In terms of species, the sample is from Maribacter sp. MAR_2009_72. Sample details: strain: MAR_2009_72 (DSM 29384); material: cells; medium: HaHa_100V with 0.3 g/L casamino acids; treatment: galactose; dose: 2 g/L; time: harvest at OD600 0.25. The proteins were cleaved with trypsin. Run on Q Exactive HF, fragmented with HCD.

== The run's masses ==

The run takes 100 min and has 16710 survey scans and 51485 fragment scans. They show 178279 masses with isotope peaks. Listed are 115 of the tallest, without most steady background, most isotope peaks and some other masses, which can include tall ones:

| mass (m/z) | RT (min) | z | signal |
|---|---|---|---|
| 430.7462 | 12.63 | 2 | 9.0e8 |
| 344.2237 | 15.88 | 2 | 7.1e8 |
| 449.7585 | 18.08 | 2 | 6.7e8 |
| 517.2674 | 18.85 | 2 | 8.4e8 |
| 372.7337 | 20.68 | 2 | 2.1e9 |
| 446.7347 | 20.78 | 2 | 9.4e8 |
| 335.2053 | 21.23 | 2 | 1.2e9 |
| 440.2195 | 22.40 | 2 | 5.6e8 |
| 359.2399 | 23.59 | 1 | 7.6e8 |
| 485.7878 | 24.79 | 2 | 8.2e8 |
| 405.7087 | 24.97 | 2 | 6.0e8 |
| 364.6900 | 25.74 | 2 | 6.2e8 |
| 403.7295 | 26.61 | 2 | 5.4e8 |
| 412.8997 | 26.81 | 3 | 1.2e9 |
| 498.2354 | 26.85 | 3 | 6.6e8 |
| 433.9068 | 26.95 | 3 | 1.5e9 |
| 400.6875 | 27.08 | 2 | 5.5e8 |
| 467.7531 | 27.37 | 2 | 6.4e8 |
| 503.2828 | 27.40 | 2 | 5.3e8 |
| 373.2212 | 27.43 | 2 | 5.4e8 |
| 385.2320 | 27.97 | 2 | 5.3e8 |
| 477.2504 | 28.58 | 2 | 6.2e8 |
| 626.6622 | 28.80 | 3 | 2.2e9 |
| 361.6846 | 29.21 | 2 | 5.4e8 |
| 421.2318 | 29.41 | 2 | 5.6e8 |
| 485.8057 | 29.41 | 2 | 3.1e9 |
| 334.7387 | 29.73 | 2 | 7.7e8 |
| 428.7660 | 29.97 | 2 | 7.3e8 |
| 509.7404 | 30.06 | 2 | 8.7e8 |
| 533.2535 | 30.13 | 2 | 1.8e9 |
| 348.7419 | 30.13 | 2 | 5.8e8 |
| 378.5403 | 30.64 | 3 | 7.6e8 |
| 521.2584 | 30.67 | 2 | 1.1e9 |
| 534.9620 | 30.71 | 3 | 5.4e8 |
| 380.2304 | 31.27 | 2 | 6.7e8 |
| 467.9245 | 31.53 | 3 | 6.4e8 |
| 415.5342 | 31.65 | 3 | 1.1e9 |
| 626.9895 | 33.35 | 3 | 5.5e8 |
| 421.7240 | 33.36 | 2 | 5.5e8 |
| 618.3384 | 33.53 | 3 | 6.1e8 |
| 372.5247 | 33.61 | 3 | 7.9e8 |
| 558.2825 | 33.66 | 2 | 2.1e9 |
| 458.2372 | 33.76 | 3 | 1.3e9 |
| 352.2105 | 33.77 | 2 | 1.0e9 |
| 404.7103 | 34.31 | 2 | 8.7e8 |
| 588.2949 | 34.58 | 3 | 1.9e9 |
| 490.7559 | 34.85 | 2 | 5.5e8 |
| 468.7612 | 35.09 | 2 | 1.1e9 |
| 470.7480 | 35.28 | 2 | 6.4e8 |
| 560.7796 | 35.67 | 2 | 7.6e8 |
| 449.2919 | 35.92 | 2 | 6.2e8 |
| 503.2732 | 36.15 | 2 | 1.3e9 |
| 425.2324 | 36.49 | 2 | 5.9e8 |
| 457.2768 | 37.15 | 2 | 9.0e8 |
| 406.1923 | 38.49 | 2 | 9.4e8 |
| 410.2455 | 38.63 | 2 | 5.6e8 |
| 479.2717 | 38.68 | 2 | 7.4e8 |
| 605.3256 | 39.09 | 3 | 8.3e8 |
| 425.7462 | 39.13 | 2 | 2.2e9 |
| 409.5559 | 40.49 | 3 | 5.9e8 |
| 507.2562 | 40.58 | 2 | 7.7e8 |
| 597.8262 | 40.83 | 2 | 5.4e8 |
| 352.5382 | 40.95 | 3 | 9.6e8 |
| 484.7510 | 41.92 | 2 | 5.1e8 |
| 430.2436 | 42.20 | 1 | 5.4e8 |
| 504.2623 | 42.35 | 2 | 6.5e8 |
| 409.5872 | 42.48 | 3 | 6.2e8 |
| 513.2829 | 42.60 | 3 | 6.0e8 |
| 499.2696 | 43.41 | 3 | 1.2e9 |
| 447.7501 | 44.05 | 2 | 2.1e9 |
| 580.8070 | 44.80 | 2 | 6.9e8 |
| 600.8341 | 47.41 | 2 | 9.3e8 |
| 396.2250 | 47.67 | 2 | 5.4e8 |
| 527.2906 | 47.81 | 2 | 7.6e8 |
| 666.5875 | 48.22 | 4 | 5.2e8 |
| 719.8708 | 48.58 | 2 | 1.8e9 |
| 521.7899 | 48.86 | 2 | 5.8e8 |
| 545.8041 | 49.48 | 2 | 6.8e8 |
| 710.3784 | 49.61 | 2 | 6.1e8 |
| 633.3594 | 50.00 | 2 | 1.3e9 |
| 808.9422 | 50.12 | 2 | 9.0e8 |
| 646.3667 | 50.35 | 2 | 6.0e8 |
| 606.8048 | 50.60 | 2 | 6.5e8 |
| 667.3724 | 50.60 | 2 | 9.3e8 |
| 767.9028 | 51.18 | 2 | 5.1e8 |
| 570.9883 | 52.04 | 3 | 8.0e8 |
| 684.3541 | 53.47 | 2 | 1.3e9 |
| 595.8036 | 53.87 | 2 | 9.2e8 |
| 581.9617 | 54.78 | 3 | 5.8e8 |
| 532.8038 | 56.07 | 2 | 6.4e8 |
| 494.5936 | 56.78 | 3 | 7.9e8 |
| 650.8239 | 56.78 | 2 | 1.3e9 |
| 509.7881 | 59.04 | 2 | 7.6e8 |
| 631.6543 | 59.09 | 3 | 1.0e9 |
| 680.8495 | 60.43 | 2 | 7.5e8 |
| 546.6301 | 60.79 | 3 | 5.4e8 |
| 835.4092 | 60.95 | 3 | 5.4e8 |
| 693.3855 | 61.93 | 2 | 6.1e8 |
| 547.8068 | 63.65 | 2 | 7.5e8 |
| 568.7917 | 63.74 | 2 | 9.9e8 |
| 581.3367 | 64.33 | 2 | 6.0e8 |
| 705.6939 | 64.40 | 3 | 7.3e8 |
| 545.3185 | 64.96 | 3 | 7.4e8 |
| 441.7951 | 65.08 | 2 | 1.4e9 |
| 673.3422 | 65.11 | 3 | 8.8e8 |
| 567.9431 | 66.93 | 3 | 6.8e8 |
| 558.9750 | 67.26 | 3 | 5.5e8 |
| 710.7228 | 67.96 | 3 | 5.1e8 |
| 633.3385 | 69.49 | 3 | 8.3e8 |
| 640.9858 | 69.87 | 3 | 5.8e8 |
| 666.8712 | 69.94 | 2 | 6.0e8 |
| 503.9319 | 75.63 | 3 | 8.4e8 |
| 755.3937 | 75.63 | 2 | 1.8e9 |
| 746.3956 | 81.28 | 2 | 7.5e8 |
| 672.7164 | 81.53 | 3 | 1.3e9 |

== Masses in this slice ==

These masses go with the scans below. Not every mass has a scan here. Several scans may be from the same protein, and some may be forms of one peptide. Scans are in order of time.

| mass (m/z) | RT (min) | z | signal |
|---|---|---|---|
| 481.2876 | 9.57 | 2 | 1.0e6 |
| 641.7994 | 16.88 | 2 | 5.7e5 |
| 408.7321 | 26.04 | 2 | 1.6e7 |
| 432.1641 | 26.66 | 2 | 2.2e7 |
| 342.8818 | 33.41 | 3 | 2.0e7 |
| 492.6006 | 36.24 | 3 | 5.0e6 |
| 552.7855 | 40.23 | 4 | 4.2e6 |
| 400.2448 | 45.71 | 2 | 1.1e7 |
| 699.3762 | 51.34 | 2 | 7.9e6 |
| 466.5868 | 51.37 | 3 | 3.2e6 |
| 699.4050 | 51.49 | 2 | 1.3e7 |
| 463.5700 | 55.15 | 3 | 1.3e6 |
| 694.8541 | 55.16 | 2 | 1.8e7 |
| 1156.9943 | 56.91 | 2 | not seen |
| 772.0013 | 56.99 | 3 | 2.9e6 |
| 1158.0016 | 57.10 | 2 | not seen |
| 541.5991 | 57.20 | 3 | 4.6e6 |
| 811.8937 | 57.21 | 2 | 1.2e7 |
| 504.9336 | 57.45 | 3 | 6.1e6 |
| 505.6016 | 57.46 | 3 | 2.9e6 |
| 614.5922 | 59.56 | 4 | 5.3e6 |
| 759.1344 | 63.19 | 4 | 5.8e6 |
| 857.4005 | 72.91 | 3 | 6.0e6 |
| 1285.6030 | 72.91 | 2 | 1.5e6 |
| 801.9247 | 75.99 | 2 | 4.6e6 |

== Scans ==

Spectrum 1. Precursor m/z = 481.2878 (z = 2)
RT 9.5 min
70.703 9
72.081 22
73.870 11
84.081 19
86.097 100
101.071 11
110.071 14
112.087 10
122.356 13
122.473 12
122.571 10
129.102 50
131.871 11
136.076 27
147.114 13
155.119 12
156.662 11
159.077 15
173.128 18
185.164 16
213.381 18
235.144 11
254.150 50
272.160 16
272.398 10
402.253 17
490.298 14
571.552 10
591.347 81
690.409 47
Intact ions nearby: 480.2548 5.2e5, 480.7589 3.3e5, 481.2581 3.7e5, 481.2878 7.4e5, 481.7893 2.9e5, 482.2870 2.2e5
Identified fragments:
ion	m/z
y1 +K	147.114
y4 +SQK	490.298
y5 +T	591.347
y6 +V	690.409
y7^2+ +L	402.253
b2 +AS	159.077
b3 +L	272.160
y1-H2O	129.102
b3-H2O	254.150
imm. V	72.081
imm. K-NH3	84.081
imm. L/I	86.097
imm. Q	101.071
Top candidate: ASLVTSQKK (0.95)

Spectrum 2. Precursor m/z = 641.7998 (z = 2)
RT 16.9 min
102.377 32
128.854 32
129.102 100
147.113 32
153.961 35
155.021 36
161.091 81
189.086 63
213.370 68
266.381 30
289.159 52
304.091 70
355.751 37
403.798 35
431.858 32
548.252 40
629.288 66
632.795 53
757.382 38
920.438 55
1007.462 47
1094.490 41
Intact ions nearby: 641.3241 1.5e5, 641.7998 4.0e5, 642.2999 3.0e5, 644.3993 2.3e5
Identified fragments:
ion	m/z
y1 +K	147.113
y5	629.288
y6 +K	757.382
y7 +Y	920.438
y9 +SS	1094.490
b2 +TS	189.086
b9	1007.462
y1-H2O	129.102
a2	161.091
p-H2O^2+	632.795
Top candidate: TSSSYKDTHEK (0.99)

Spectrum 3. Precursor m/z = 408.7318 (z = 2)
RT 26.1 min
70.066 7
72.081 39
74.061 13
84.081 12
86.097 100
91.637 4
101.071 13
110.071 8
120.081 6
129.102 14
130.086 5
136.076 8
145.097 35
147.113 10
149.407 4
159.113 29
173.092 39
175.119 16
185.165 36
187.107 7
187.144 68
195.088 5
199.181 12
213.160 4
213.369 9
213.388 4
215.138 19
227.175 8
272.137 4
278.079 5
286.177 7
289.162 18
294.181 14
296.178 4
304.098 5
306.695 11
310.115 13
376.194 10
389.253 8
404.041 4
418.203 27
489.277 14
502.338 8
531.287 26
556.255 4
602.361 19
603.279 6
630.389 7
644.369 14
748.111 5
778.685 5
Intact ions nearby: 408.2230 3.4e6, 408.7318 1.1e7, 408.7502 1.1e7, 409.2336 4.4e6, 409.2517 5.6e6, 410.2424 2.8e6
Identified fragments:
ion	m/z
y1 +R	175.119
y3 +GG	289.162
y4 +E	418.203
y5 +L	531.287
y6 +L	644.369
b2 +TA	173.092
b3 +L	286.177
y3-NH3	272.137
a1	74.061
a2	145.097
imm. L/I	86.097
Top candidate: TALLEGGR (0.99)

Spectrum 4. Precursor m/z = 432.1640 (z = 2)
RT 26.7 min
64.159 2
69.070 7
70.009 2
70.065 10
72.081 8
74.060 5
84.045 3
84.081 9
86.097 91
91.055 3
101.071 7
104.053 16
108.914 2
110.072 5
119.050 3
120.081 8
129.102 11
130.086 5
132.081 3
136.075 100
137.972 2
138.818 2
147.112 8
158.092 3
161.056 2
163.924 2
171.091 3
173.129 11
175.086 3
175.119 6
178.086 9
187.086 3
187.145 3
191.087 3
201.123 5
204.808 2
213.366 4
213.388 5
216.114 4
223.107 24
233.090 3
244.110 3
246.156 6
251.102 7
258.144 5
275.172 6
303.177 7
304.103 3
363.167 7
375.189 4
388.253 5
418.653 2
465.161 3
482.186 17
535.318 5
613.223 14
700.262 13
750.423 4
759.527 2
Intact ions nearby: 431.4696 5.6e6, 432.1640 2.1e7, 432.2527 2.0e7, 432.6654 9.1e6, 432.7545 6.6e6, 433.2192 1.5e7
Identified fragments: no assignments
Top candidate: no confident match

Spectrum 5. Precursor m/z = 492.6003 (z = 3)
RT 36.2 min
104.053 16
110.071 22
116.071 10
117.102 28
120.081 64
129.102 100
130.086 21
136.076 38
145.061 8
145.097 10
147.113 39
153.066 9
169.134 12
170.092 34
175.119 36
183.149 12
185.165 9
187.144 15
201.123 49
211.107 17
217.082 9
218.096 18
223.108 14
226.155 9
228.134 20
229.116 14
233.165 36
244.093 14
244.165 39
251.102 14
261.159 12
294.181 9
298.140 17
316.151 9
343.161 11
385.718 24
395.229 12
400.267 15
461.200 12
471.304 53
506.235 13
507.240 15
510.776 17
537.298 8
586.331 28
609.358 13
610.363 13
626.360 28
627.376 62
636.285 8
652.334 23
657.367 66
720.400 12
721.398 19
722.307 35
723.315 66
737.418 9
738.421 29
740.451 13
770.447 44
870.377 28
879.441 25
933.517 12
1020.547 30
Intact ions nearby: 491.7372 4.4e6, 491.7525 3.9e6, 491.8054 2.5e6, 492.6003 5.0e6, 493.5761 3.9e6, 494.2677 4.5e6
Identified fragments:
ion	m/z
y1 +R	175.119
y3 +PK	400.267
y4 +A	471.304
y5 +D	586.331
y6 +A	657.367
y7 +I	770.447
y8 +Y	933.517
y9 +S	1020.547
y9^2+	510.776
b2 +VQ	228.134
b3 +D	343.161
b2-NH3	211.107
DIS-H2O internal	298.140
DIS internal	316.151
imm. Y	136.076
Top candidate: VQDISYIADAPKR (0.99)

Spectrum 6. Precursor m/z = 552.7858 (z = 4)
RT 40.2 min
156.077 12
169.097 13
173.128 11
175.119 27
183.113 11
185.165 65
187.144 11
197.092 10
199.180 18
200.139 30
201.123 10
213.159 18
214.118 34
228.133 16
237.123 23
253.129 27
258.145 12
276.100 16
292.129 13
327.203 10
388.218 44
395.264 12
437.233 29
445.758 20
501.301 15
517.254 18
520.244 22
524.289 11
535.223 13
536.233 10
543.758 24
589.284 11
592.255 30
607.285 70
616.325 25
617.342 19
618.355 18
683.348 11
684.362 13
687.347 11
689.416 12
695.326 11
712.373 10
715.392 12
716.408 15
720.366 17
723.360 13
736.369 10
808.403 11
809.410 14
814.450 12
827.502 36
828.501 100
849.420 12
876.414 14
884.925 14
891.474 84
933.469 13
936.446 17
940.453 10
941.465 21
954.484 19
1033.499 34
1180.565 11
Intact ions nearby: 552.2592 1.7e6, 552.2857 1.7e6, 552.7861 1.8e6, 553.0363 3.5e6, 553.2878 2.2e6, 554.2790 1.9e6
Identified fragments:
ion	m/z
y6	607.285
y7 +I	720.366
y8 +E	849.420
y9 +S	936.446
y10 +P	1033.499
y10^2+	517.254
y11 +F	1180.565
y13^2+ +HK	723.360
y16^2+ +DAH	884.925
y17^2+ +I	941.465
b2 +VN	214.118
b3 +L	327.203
y2-NH3	258.145
y16-NH3^2+	876.414
b2-NH3	197.092
b13-NH3^2+	736.369
Top candidate: VNLIDAHHKFPSEISGGMQK (0.99)

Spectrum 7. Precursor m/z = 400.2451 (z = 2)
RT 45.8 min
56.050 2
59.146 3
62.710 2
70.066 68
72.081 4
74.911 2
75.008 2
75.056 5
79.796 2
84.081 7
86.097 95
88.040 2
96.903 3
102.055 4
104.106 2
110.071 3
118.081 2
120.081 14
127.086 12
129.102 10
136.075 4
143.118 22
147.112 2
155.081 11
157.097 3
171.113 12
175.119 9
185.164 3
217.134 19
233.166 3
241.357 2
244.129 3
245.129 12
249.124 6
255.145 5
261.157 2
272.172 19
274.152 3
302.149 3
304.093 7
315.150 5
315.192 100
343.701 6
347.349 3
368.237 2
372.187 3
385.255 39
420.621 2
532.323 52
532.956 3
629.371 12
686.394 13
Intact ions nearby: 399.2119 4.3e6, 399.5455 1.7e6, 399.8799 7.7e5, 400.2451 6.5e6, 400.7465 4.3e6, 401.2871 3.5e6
Identified fragments:
ion	m/z
y1 +R	175.119
y2 +P	272.172
y3 +I	385.255
y4 +F	532.323
y5 +P	629.371
y5^2+	315.192
y6 +G	686.394
y6^2+	343.701
b2 +LG	171.113
y2-NH3	255.145
a2	143.118
GP-CO internal	127.086
GP internal	155.081
PF-CO internal	217.134
FI-CO internal	233.166
PF internal	245.129
FI internal	261.157
GPF internal	302.149
imm. P	70.066
imm. L/I	86.097
imm. F	120.081
Top candidate: LGPFIPR (0.50); or LGPFLPR (0.50)

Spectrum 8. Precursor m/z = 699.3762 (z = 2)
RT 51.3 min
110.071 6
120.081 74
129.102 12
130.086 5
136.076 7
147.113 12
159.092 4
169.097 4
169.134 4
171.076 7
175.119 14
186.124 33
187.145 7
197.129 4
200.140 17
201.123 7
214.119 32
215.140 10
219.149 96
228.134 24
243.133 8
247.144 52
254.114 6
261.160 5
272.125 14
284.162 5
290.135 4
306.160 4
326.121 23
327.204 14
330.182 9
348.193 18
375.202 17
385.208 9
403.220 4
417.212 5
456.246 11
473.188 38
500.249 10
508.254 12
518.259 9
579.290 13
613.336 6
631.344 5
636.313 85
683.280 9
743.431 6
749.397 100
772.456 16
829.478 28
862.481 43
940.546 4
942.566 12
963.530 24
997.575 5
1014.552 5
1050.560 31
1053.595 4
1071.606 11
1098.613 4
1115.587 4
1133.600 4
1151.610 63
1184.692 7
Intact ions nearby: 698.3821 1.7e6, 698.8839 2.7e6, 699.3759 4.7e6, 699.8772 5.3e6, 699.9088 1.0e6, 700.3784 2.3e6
Identified fragments:
ion	m/z
y1 +R	175.119
y2 +M	306.160
y4 +TT	508.254
y5 +A	579.290
y6 +G	636.313
y7 +I	749.397
y7^2+	375.202
y8 +I	862.481
y9 +T	963.530
y10 +S	1050.560
y11 +T	1151.610
b2 +FV	247.144
b3 +T	348.193
y11-H2O	1133.600
b3-H2O	330.182
b4-H2O	417.212
b5-H2O	518.259
b6-H2O	631.344
a2	219.149
TI-CO internal	187.145
TI-H2O internal	197.129
VT internal	201.123
TI internal	215.140
TST-H2O internal	272.125
TST internal	290.135
TSTI internal	403.220
imm. F	120.081
Top candidate: FVTSTIIGATTMR (0.99)
Probably mixed in: NVIEIGPGTGVLTK [z=2] - y1 147.113, b2 214.119, b3 327.204, b4 456.246, y8 772.456, y9 829.478, y10 942.566, y11 1071.606, y12 1184.692

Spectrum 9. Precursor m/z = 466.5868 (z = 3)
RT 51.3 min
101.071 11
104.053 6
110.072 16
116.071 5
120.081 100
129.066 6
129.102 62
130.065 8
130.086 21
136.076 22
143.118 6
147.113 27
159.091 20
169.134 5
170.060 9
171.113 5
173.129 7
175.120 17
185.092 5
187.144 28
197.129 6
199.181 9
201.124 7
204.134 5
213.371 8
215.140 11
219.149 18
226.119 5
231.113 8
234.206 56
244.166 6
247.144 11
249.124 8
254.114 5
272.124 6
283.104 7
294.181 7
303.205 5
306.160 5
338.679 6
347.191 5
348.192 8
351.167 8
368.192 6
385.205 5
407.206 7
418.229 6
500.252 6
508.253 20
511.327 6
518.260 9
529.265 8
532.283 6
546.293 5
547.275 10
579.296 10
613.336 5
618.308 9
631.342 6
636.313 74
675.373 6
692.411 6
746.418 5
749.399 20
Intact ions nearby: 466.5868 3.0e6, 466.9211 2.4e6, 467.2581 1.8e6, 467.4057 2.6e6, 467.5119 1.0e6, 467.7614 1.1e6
Same neutral mass as scan 8, in a different charge state and at about the same time. The peaks in common include scan 8's b2, b3, y1, y2, y4, y5, y6 and y7.
Identified fragments:
ion	m/z
y1 +R	175.120
y2 +M	306.160
y3 +T	407.206
y4 +T	508.253
y5 +A	579.296
y6 +G	636.313
y7 +I	749.399
b2 +FV	247.144
b3 +T	348.192
y6-H2O	618.308
b5-H2O	518.260
b6-H2O	631.342
a2	219.149
imm. M	104.053
imm. F	120.081
Top candidate: FVTSTIIGATTMR (0.99)

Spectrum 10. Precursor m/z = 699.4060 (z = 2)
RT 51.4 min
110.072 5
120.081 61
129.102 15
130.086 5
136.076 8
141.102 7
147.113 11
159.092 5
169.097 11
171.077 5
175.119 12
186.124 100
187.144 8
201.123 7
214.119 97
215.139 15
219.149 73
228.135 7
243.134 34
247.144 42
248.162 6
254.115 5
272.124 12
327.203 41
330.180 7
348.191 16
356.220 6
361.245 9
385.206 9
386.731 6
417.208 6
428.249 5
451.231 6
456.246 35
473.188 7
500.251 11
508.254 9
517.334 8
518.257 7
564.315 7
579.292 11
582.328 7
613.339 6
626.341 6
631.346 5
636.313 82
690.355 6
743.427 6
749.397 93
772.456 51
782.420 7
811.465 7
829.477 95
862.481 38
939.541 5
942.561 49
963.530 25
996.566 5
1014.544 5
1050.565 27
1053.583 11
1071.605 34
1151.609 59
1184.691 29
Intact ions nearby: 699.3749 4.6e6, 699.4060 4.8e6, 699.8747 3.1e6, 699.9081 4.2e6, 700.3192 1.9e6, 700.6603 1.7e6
Identified fragments:
ion	m/z
y1 +K	147.113
y2 +T	248.162
y3 +L	361.245
y5 +GV	517.334
y8 +PGT	772.456
y8^2+	386.731
y9 +G	829.477
y10 +I	942.561
y11 +E	1071.605
y12 +I	1184.691
b2 +NV	214.119
b3 +I	327.203
b4 +E	456.246
y1-H2O	129.102
y1-NH3	130.086
y9-H2O	811.465
a2	186.124
a4	428.249
LT-CO internal	187.144
LT internal	215.139
IE internal	243.134
IEI internal	356.220
Top candidate: NVIEIGPGTGVLTK (0.99)
Probably mixed in: FVTSTIIGATTMR [z=2] - y1 175.119, b2 247.144, b3 348.191, y4 508.254, y5 579.292, y6 636.313, y7 749.397, y8 862.481, y9 963.530, y10 1050.565, y11 1151.609

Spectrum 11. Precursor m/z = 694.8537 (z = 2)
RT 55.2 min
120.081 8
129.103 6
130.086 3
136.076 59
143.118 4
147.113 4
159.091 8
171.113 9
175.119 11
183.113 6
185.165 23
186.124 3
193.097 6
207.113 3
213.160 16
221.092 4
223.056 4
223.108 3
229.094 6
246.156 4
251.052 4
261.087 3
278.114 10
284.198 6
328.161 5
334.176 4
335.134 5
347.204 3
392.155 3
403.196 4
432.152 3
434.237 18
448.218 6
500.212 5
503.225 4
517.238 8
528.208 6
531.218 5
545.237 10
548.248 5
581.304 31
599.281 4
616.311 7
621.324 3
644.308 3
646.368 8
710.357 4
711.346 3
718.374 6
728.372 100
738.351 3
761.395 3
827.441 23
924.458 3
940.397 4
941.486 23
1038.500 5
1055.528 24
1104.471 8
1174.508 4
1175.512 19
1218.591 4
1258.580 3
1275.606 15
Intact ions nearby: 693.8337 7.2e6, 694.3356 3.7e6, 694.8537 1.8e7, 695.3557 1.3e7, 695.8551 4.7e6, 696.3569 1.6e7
Identified fragments:
ion	m/z
y1 +R	175.119
y2 +A	246.156
y3 +T	347.204
y4 +S	434.237
y5 +F	581.304
y6 +F	728.372
y7 +V	827.441
y8 +N	941.486
y9 +N	1055.528
y10 +Y	1218.591
y11 +G	1275.606
b2 +IG	171.113
b3 +Y	334.176
b4 +N	448.218
y6-H2O	710.357
y6-NH3	711.346
y8-NH3	924.458
y9-NH3	1038.500
y11-NH3	1258.580
b5-NH3	545.237
b6-NH3	644.308
a2	143.118
GY-CO internal	193.097
GY internal	221.092
NN internal	229.094
YN internal	278.114
NNV internal	328.161
GYN internal	335.134
YNN internal	392.155
imm. F	120.081
imm. Y	136.076
Top candidate: IGYNNVFFSTAR (0.99)

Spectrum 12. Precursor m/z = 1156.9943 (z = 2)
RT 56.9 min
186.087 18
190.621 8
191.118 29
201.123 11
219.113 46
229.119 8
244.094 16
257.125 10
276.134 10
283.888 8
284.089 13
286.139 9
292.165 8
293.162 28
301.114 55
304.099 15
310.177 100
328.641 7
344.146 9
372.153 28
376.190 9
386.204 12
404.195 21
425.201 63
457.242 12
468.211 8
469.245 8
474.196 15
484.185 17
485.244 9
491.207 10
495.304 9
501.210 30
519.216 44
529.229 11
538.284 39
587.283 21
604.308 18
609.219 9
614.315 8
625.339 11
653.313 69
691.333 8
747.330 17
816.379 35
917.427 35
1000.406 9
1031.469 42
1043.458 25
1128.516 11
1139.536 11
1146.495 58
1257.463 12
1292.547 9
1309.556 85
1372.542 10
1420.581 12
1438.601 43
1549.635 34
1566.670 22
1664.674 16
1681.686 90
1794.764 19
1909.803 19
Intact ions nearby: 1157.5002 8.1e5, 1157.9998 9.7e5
Identified fragments:
ion	m/z
y2 +YK	310.177
y3 +D	425.201
y4 +I	538.284
y5 +D	653.313
y6 +Y	816.379
y7 +T	917.427
y8 +N	1031.469
y9 +D	1146.495
y10 +Y	1309.556
y11 +E	1438.601
y12 +Q	1566.670
y13 +D	1681.686
y14 +I	1794.764
y15 +D	1909.803
b2 +FA	219.113
b3 +G	276.134
b4 +Q	404.195
b5 +D	519.216
b7 +ID	747.330
y2-H2O	292.165
y11-H2O	1420.581
y12-NH3	1549.635
y13-NH3	1664.674
b5-H2O	501.210
a2	191.118
GQ internal	186.087
DI-CO internal	201.123
DI internal	229.119
QD internal	244.094
AGQ internal	257.125
GQD internal	301.114
DID internal	344.146
AGQD internal	372.153
Top candidate: FAGQDIDQEYDNTYDIDYK (0.99)

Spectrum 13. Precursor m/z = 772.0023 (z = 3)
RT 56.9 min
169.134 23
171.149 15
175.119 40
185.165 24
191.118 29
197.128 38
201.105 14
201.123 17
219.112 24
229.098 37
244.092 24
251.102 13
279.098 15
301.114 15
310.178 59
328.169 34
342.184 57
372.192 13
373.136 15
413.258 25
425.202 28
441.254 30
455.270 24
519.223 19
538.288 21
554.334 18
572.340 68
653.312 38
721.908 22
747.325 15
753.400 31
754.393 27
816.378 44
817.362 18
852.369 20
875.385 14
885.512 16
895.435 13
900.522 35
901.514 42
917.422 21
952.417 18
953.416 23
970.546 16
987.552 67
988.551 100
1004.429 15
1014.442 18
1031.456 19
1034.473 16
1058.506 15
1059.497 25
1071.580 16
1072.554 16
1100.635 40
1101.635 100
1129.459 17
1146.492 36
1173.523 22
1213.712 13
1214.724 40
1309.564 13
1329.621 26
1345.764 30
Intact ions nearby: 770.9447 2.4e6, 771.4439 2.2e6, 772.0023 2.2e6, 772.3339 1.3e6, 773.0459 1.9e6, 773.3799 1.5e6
Identified fragments:
ion	m/z
y2 +YK	310.178
y3 +D	425.202
y4 +I	538.288
y5 +D	653.312
y6 +Y	816.378
y7 +T	917.422
y8 +N	1031.456
y9 +D	1146.492
y10 +Y	1309.564
b2 +FA	219.112
b5 +GQD	519.223
b7 +ID	747.325
b8 +Q	875.385
b9 +E	1004.429
y8-NH3	1014.442
y9-NH3	1129.459
b2-H2O	201.105
a2	191.118
GQD internal	301.114
DQE internal	373.136
Top candidate: FAGQDIDQEYDNTYDIDYK at M+1 (0.99)

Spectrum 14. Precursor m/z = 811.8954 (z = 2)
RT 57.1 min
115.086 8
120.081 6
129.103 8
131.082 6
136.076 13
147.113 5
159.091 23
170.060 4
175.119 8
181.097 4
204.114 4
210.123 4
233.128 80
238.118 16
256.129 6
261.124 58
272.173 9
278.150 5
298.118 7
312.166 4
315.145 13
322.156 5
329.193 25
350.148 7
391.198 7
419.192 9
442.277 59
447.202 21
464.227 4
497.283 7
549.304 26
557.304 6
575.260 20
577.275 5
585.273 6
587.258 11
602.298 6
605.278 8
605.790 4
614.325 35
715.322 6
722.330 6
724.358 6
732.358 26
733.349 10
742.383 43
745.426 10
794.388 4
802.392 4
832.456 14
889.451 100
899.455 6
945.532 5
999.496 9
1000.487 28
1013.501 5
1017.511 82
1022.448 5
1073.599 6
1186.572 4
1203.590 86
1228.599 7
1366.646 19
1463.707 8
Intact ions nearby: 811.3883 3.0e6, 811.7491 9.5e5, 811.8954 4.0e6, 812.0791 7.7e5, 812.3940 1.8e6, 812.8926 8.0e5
Identified fragments:
ion	m/z
y1 +R	175.119
y2 +P	272.173
y3 +G	329.193
y4 +I	442.277
y5 +D	557.304
y6 +G	614.325
y7 +Q	742.383
y8 +F	889.451
y9 +Q	1017.511
y10 +W	1203.590
y10^2+	602.298
y11 +Y	1366.646
y12 +P	1463.707
y12^2+	732.358
b3 +GTP	256.129
b4 +Y	419.192
y3-NH3	312.166
y9-H2O	999.496
y9-NH3	1000.487
y10-NH3	1186.572
b3-H2O	238.118
b5-H2O	587.258
b6-H2O	715.322
a2	131.082
a4	391.198
p-H2O^2+	802.392
PY-CO internal	233.128
PY internal	261.124
WQ internal	315.145
YW-CO internal	322.156
YW internal	350.148
PYW internal	447.202
PYWQ internal	575.260
PYWQF internal	722.330
imm. F	120.081
imm. Y	136.076
imm. W	159.091
Top candidate: GTPYWQFQGDIGPR at M+1 (0.99)

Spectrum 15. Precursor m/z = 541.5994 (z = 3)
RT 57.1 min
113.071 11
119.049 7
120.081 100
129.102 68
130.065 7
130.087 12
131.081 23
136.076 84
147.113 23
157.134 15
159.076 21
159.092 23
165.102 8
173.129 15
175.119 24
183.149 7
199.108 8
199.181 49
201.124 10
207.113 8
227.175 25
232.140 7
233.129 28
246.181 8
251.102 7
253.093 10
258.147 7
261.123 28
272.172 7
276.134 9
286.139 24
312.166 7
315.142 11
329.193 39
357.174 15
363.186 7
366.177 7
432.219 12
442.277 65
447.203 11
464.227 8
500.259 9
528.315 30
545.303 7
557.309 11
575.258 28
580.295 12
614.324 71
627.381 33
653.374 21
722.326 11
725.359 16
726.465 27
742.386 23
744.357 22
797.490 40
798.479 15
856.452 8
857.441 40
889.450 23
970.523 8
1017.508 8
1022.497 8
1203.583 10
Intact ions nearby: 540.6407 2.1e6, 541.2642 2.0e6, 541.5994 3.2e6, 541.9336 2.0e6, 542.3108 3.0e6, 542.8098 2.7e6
Identified fragments:
ion	m/z
y1 +R	175.119
y2 +P	272.172
y3 +G	329.193
y3^2+	165.102
y4 +I	442.277
y5 +D	557.309
y6 +G	614.324
y7 +Q	742.386
y8 +F	889.450
y9 +Q	1017.508
y10 +W	1203.583
b2 +GT	159.076
y3-NH3	312.166
y7-NH3	725.359
y7-NH3^2+	363.186
y9-H2O^2+	500.259
a2	131.081
TP internal	199.108
PY-CO internal	233.129
PY internal	261.123
QF internal	276.134
GDI internal	286.139
PYW internal	447.203
PYWQ internal	575.258
PYWQF internal	722.326
imm. F	120.081
imm. Y	136.076
imm. W	159.092
Top candidate: GTPYWQFQGDIGPR at M+1 (0.99)

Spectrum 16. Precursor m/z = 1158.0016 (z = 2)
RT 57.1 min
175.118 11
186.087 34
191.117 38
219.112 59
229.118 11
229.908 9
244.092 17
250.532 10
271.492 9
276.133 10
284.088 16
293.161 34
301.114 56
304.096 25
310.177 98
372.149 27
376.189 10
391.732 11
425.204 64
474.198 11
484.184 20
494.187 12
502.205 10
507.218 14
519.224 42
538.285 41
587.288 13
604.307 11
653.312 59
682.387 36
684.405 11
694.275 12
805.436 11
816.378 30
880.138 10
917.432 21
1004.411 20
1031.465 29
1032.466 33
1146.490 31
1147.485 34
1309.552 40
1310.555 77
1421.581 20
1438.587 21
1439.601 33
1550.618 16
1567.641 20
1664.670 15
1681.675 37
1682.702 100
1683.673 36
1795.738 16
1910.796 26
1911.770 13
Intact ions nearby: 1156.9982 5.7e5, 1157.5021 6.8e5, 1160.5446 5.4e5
Identified fragments:
ion	m/z
y2 +YK	310.177
y3 +D	425.204
y4 +I	538.285
y5 +D	653.312
y6 +Y	816.378
y7 +T	917.432
y8 +N	1031.465
y9 +D	1146.490
y10 +Y	1309.552
y11 +E	1438.587
y13 +DQ	1681.675
b2 +FA	219.112
b3 +G	276.133
b5 +QD	519.224
y11-NH3	1421.581
y13-NH3	1664.670
a2	191.117
GQ internal	186.087
DI internal	229.118
QD internal	244.092
GQD internal	301.114
AGQD internal	372.149
YDNT internal	494.187
y8 iso1	1032.466
y9 iso1	1147.485
y10 iso1	1310.555
y11 iso1	1439.601
Top candidate: FAGQDIDQEYDNTYDIDYK at M+2 (0.95)

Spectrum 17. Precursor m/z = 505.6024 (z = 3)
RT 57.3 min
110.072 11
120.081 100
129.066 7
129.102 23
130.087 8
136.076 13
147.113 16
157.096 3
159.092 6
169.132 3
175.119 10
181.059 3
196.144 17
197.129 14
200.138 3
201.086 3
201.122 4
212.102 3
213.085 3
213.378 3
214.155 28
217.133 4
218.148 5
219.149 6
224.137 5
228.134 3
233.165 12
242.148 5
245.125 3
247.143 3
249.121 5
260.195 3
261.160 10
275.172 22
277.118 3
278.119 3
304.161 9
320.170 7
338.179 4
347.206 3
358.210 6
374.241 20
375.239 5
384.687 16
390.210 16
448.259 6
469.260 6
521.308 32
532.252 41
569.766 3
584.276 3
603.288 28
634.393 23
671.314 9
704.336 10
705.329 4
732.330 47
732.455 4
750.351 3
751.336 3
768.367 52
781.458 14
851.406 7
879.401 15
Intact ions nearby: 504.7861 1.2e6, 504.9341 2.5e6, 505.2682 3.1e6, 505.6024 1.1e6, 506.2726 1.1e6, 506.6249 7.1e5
Identified fragments:
ion	m/z
y1 +K	147.113
y2 +A	218.148
y3 +G	275.172
y4 +V	374.241
y5 +F	521.308
y5^2+	261.160
y6 +L	634.393
y7 +F	781.458
b2 +RY	320.170
b4 +PD	532.252
b5 +A	603.288
b6 +E	732.330
b7 +F	879.401
y1-H2O	129.102
y1-NH3	130.087
y2-H2O	200.138
y2-NH3	201.122
a6	704.336
a7	851.406
GA internal	129.066
VG internal	157.096
AE internal	201.086
PD internal	213.085
FV-CO internal	219.149
VGA internal	228.134
FV internal	247.143
EF-CO internal	249.121
EF internal	277.118
imm. F	120.081
imm. Y	136.076
Top candidate: RYPDAEFLFVGAK at M+2 (0.99)

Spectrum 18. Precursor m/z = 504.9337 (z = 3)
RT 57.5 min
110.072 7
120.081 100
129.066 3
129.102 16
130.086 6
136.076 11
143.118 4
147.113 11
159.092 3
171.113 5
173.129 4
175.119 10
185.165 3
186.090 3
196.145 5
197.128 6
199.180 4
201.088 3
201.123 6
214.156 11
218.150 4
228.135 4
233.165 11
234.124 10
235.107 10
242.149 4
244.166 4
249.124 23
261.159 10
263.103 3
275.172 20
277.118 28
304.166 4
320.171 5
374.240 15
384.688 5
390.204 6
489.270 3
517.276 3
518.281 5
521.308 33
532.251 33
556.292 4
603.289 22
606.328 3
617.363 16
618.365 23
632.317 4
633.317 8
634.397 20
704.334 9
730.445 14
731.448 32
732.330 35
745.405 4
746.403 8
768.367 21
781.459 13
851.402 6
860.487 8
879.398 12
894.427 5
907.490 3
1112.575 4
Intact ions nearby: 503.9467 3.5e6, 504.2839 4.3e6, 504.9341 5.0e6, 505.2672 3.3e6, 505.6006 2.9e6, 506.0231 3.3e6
Identified fragments:
ion	m/z
y1 +K	147.113
y2 +A	218.150
y3 +G	275.172
y4 +V	374.240
y5 +F	521.308
y5^2+	261.159
y6 +L	634.397
y7 +F	781.459
b2 +RY	320.171
b4 +PD	532.251
b5 +A	603.289
b6 +E	732.330
b7 +F	879.398
y1-H2O	129.102
y1-NH3	130.086
y2-NH3	201.123
y6-NH3	617.363
a6	704.334
a7	851.402
GA internal	129.066
AE internal	201.088
VGA internal	228.135
EF-CO internal	249.124
EF internal	277.118
FVG internal	304.166
EFL internal	390.204
imm. F	120.081
imm. Y	136.076
Top candidate: RYPDAEFLFVGAK (0.99)

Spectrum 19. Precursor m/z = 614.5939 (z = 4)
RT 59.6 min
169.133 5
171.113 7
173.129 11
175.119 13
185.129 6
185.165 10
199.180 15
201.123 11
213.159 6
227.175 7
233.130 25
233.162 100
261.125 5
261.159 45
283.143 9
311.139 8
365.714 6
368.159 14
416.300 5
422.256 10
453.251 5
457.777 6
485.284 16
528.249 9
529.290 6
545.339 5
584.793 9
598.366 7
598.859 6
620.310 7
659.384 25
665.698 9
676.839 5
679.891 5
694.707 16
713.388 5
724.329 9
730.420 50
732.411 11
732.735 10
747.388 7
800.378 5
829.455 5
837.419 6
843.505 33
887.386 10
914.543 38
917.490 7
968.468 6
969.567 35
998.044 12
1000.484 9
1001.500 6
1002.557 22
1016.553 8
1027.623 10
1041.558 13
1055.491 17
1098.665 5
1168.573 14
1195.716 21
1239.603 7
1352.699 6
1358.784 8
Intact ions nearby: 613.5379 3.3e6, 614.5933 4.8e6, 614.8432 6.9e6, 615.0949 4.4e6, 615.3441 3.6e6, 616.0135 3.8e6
Identified fragments:
ion	m/z
y1 +R	175.119
y3 +LK	416.300
y4 +E	545.339
y5 +N	659.384
y6 +A	730.420
y6^2+	365.714
y7 +I	843.505
y7^2+	422.256
y8 +A	914.543
y8^2+	457.777
y9 +I	1027.623
y10 +A	1098.665
y11 +P	1195.716
y11^2+	598.366
y12 +Y	1358.784
y12^2+	679.891
y20^2+	998.044
y20^3+	665.698
y21^2+ +S	1041.558
y21^3+	694.707
b2 +FI	261.159
y6-NH3	713.388
a2	233.162
LS-CO internal	173.129
AI internal	185.129
IL-CO internal	199.180
LS internal	201.123
IL internal	227.175
YP-CO internal	233.130
YP internal	261.125
Top candidate: FILSGGGTGGHIYPAIAIANELKR (0.99)

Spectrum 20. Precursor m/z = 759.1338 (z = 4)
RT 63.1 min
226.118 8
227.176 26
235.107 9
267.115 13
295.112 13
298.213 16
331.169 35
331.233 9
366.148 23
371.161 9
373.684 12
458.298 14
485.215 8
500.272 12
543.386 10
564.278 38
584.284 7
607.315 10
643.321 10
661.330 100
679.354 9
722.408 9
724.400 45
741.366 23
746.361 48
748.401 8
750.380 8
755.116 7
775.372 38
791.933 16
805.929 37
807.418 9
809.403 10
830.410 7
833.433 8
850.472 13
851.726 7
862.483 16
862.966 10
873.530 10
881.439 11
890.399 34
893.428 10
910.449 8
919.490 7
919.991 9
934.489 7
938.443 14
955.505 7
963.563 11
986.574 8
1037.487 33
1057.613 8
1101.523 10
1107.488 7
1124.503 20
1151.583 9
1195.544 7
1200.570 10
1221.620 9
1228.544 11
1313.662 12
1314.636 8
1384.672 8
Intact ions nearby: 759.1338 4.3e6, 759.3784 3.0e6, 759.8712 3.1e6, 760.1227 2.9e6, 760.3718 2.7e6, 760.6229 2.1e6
Identified fragments:
ion	m/z
y4	564.278
y5 +P	661.330
y5^2+	331.169
y6 +N	775.372
y7 +D	890.399
y9 +SF	1124.503
y10 +A	1195.544
b2 +LL	227.176
b3 +A	298.213
b14^2+	724.400
b15^2+ +Y	805.929
b16^2+ +I	862.483
b17^2+ +N	919.490
b25^3+	910.449
y5-H2O	643.321
SF internal	235.107
b17^2+ iso1	919.991
Top candidate: LLALDKAHLTQGADYINASFDNPPYER at M+1 (0.75); or LLALDKAHLTQGADYIN[+0.9840]ASFDNPPYER (0.25)

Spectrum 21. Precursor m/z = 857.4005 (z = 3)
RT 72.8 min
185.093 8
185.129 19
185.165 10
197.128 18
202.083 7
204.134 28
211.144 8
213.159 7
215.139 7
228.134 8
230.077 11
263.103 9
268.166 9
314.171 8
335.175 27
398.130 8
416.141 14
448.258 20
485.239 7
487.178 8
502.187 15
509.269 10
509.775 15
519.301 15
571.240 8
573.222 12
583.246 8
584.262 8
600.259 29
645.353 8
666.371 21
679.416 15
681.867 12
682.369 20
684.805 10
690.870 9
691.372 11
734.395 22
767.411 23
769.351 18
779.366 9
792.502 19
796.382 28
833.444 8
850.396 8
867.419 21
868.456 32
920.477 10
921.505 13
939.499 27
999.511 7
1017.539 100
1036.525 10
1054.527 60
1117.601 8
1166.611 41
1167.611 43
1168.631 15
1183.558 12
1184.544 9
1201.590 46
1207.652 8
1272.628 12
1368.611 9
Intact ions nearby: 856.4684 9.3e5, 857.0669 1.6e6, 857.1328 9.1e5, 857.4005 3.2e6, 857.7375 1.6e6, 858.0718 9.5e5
Identified fragments:
ion	m/z
y2 +GK	204.134
y3 +M	335.175
y4 +L	448.258
y5 +A	519.301
y6 +F	666.371
y7 +T	767.411
y8 +T	868.456
y9 +A	939.499
y10 +D	1054.527
y11 +F	1201.590
y12 +A	1272.628
b2 +IA	185.129
b3 +E	314.171
b5 +GN	485.239
b6 +D	600.259
b8 +PV	796.382
b9 +A	867.419
b14	1368.611
y10-H2O	1036.525
b8-NH3	779.366
b9-NH3	850.396
PV internal	197.128
ND-CO internal	202.083
ND internal	230.077
FD internal	263.103
PVA internal	268.166
EGND internal	416.141
Top candidate: IAEGNDPVASN[+0.9840]NNAFDATTFALMGK at M+1 (0.40); or IAEGNDPVASNN[+0.9840]NAFDATTFALMGK at M+1 (0.30); or IAEGNDPVASNNN[+0.9840]AFDATTFALMGK at M+1 (0.15)

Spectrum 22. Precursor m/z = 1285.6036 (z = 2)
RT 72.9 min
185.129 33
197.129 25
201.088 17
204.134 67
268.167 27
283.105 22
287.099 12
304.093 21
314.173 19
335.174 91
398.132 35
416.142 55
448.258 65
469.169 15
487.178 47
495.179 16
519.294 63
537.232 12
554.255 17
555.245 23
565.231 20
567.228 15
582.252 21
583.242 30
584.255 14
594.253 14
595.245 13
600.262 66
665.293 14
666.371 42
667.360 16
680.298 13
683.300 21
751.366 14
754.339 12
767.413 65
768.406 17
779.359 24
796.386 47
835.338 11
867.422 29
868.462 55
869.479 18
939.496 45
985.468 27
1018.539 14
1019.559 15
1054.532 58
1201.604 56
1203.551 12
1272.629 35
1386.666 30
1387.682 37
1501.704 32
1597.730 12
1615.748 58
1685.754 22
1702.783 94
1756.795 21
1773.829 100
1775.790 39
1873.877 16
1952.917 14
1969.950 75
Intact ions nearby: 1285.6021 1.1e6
Identified fragments:
ion	m/z
y2 +GK	204.134
y3 +M	335.174
y4 +L	448.258
y5 +A	519.294
y6 +F	666.371
y7 +T	767.413
y8 +T	868.462
y9 +A	939.496
y10 +D	1054.532
y11 +F	1201.604
y12 +A	1272.629
y13 +N	1386.666
y14 +N[+0.9840]	1501.704
y14^2+	751.366
y15 +N	1615.748
y16 +S	1702.783
y17 +A	1773.829
y19 +PV	1969.950
y19^2+	985.468
b2 +IA	185.129
b3 +E	314.173
b6 +GND	600.262
b8 +PV	796.386
b9 +A	867.422
y15-H2O	1597.730
y16-NH3	1685.754
y17-NH3	1756.795
y19-NH3	1952.917
b6-H2O	582.252
b6-NH3	583.242
b7-NH3	680.298
b8-NH3	779.359
PV internal	197.129
AE internal	201.088
PVA internal	268.167
GND internal	287.099
EGND internal	416.142
Top candidate: IAEGNDPVASNN[+0.9840]NAFDATTFALMGK at M+1 (0.80); or IAEGNDPVASNNN[+0.9840]AFDATTFALMGK at M+1 (0.05)

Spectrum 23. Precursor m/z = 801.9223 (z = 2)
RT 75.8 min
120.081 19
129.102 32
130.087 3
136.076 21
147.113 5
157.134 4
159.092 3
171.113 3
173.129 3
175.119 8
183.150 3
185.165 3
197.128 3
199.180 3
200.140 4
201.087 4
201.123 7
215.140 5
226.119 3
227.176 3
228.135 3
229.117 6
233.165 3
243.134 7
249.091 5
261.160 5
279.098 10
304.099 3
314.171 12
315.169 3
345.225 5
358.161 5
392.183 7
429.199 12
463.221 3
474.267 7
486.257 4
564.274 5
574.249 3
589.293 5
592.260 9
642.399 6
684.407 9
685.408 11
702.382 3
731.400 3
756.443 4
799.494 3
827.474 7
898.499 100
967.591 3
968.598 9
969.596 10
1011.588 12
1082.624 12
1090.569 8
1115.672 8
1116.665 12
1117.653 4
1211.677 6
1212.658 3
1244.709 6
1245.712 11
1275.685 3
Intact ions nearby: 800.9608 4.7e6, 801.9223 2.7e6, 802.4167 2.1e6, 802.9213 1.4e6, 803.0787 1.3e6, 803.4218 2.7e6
Identified fragments:
ion	m/z
y1 +R	175.119
y3 +IG	345.225
y4 +E	474.267
y5 +D	589.293
y6 +I	702.382
y8 +PV	898.499
y9 +I	1011.588
y10 +A	1082.624
y11 +E	1211.677
b2 +YD	279.098
b3 +L	392.183
b5 +EA	592.260
b5-H2O	574.249
IG internal	171.113
PV internal	197.128
EA internal	201.087
DL-CO internal	201.123
LE-CO internal	215.140
DL internal	229.117
LE internal	243.134
LEA internal	314.171
DLE internal	358.161
DLEA internal	429.199
imm. Y	136.076
Top candidate: YDLEAIPVIDEIGR (0.99)

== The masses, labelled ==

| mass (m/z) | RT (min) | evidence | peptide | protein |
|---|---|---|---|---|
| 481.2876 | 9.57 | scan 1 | ASLVTSQKK | - |
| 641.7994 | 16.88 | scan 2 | TSSSYKDTHEK | - |
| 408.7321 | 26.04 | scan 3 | TALLEGGR | - |
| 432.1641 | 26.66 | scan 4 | no label | - |
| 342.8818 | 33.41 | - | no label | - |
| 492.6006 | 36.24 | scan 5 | VQDISYIADAPKR | - |
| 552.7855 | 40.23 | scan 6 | VNLIDAHHKFPSEISGGMQK | - |
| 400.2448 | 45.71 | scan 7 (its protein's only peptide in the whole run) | LGPFIPR (I or L uncertain) | Lipoprotein (A0ABY0UEG5) (rests on one peptide) |
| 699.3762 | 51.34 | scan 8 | FVTSTIIGATTMR | - |
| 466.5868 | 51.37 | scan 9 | FVTSTIIGATTMR | - |
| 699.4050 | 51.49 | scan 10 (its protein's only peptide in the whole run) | NVIEIGPGTGVLTK | rsmA (rests on one peptide) |
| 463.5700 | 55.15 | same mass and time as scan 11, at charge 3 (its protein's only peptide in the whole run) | IGYNNVFFSTAR | CubicO group peptidase, beta-lactamase class C family (A0A1H4J4Z2) (rests on one peptide) |
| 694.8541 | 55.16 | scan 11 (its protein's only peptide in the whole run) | IGYNNVFFSTAR | CubicO group peptidase, beta-lactamase class C family (A0A1H4J4Z2) (rests on one peptide) |
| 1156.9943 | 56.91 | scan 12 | FAGQDIDQEYDNTYDIDYK | - |
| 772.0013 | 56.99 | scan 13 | FAGQDIDQEYDNTYDIDYK at M+1 | - |
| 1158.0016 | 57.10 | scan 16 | FAGQDIDQEYDNTYDIDYK at M+2 | - |
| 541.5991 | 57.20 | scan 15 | GTPYWQFQGDIGPR at M+1 | - |
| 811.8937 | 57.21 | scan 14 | GTPYWQFQGDIGPR at M+1 | - |
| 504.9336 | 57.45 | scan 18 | RYPDAEFLFVGAK | murG |
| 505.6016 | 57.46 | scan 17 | RYPDAEFLFVGAK at M+2 | murG |
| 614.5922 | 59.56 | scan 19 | FILSGGGTGGHIYPAIAIANELKR | murG |
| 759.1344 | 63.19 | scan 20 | LLALDKAHLTQGADYINASFDNPPYER at M+1 (uncertain) | - |
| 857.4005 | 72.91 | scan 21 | IAEGNDPVASN[+0.9840]NNAFDATTFALMGK at M+1 (uncertain) | - |
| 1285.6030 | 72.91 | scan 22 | IAEGNDPVASNN[+0.9840]NAFDATTFALMGK at M+1 (uncertain) | - |
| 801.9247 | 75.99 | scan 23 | YDLEAIPVIDEIGR | - |

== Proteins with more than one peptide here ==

- Scans 17, 18 and 19: 2 peptides of UDP-N-acetylglucosamine--N-acetylmuramyl-(pentapeptide) pyrophosphoryl-undecaprenol N-acetylglucosamine transferase (murG, A0ABY0U387, Maribacter dokdonensis). These scans cover residues 6-42 of its 362 residues.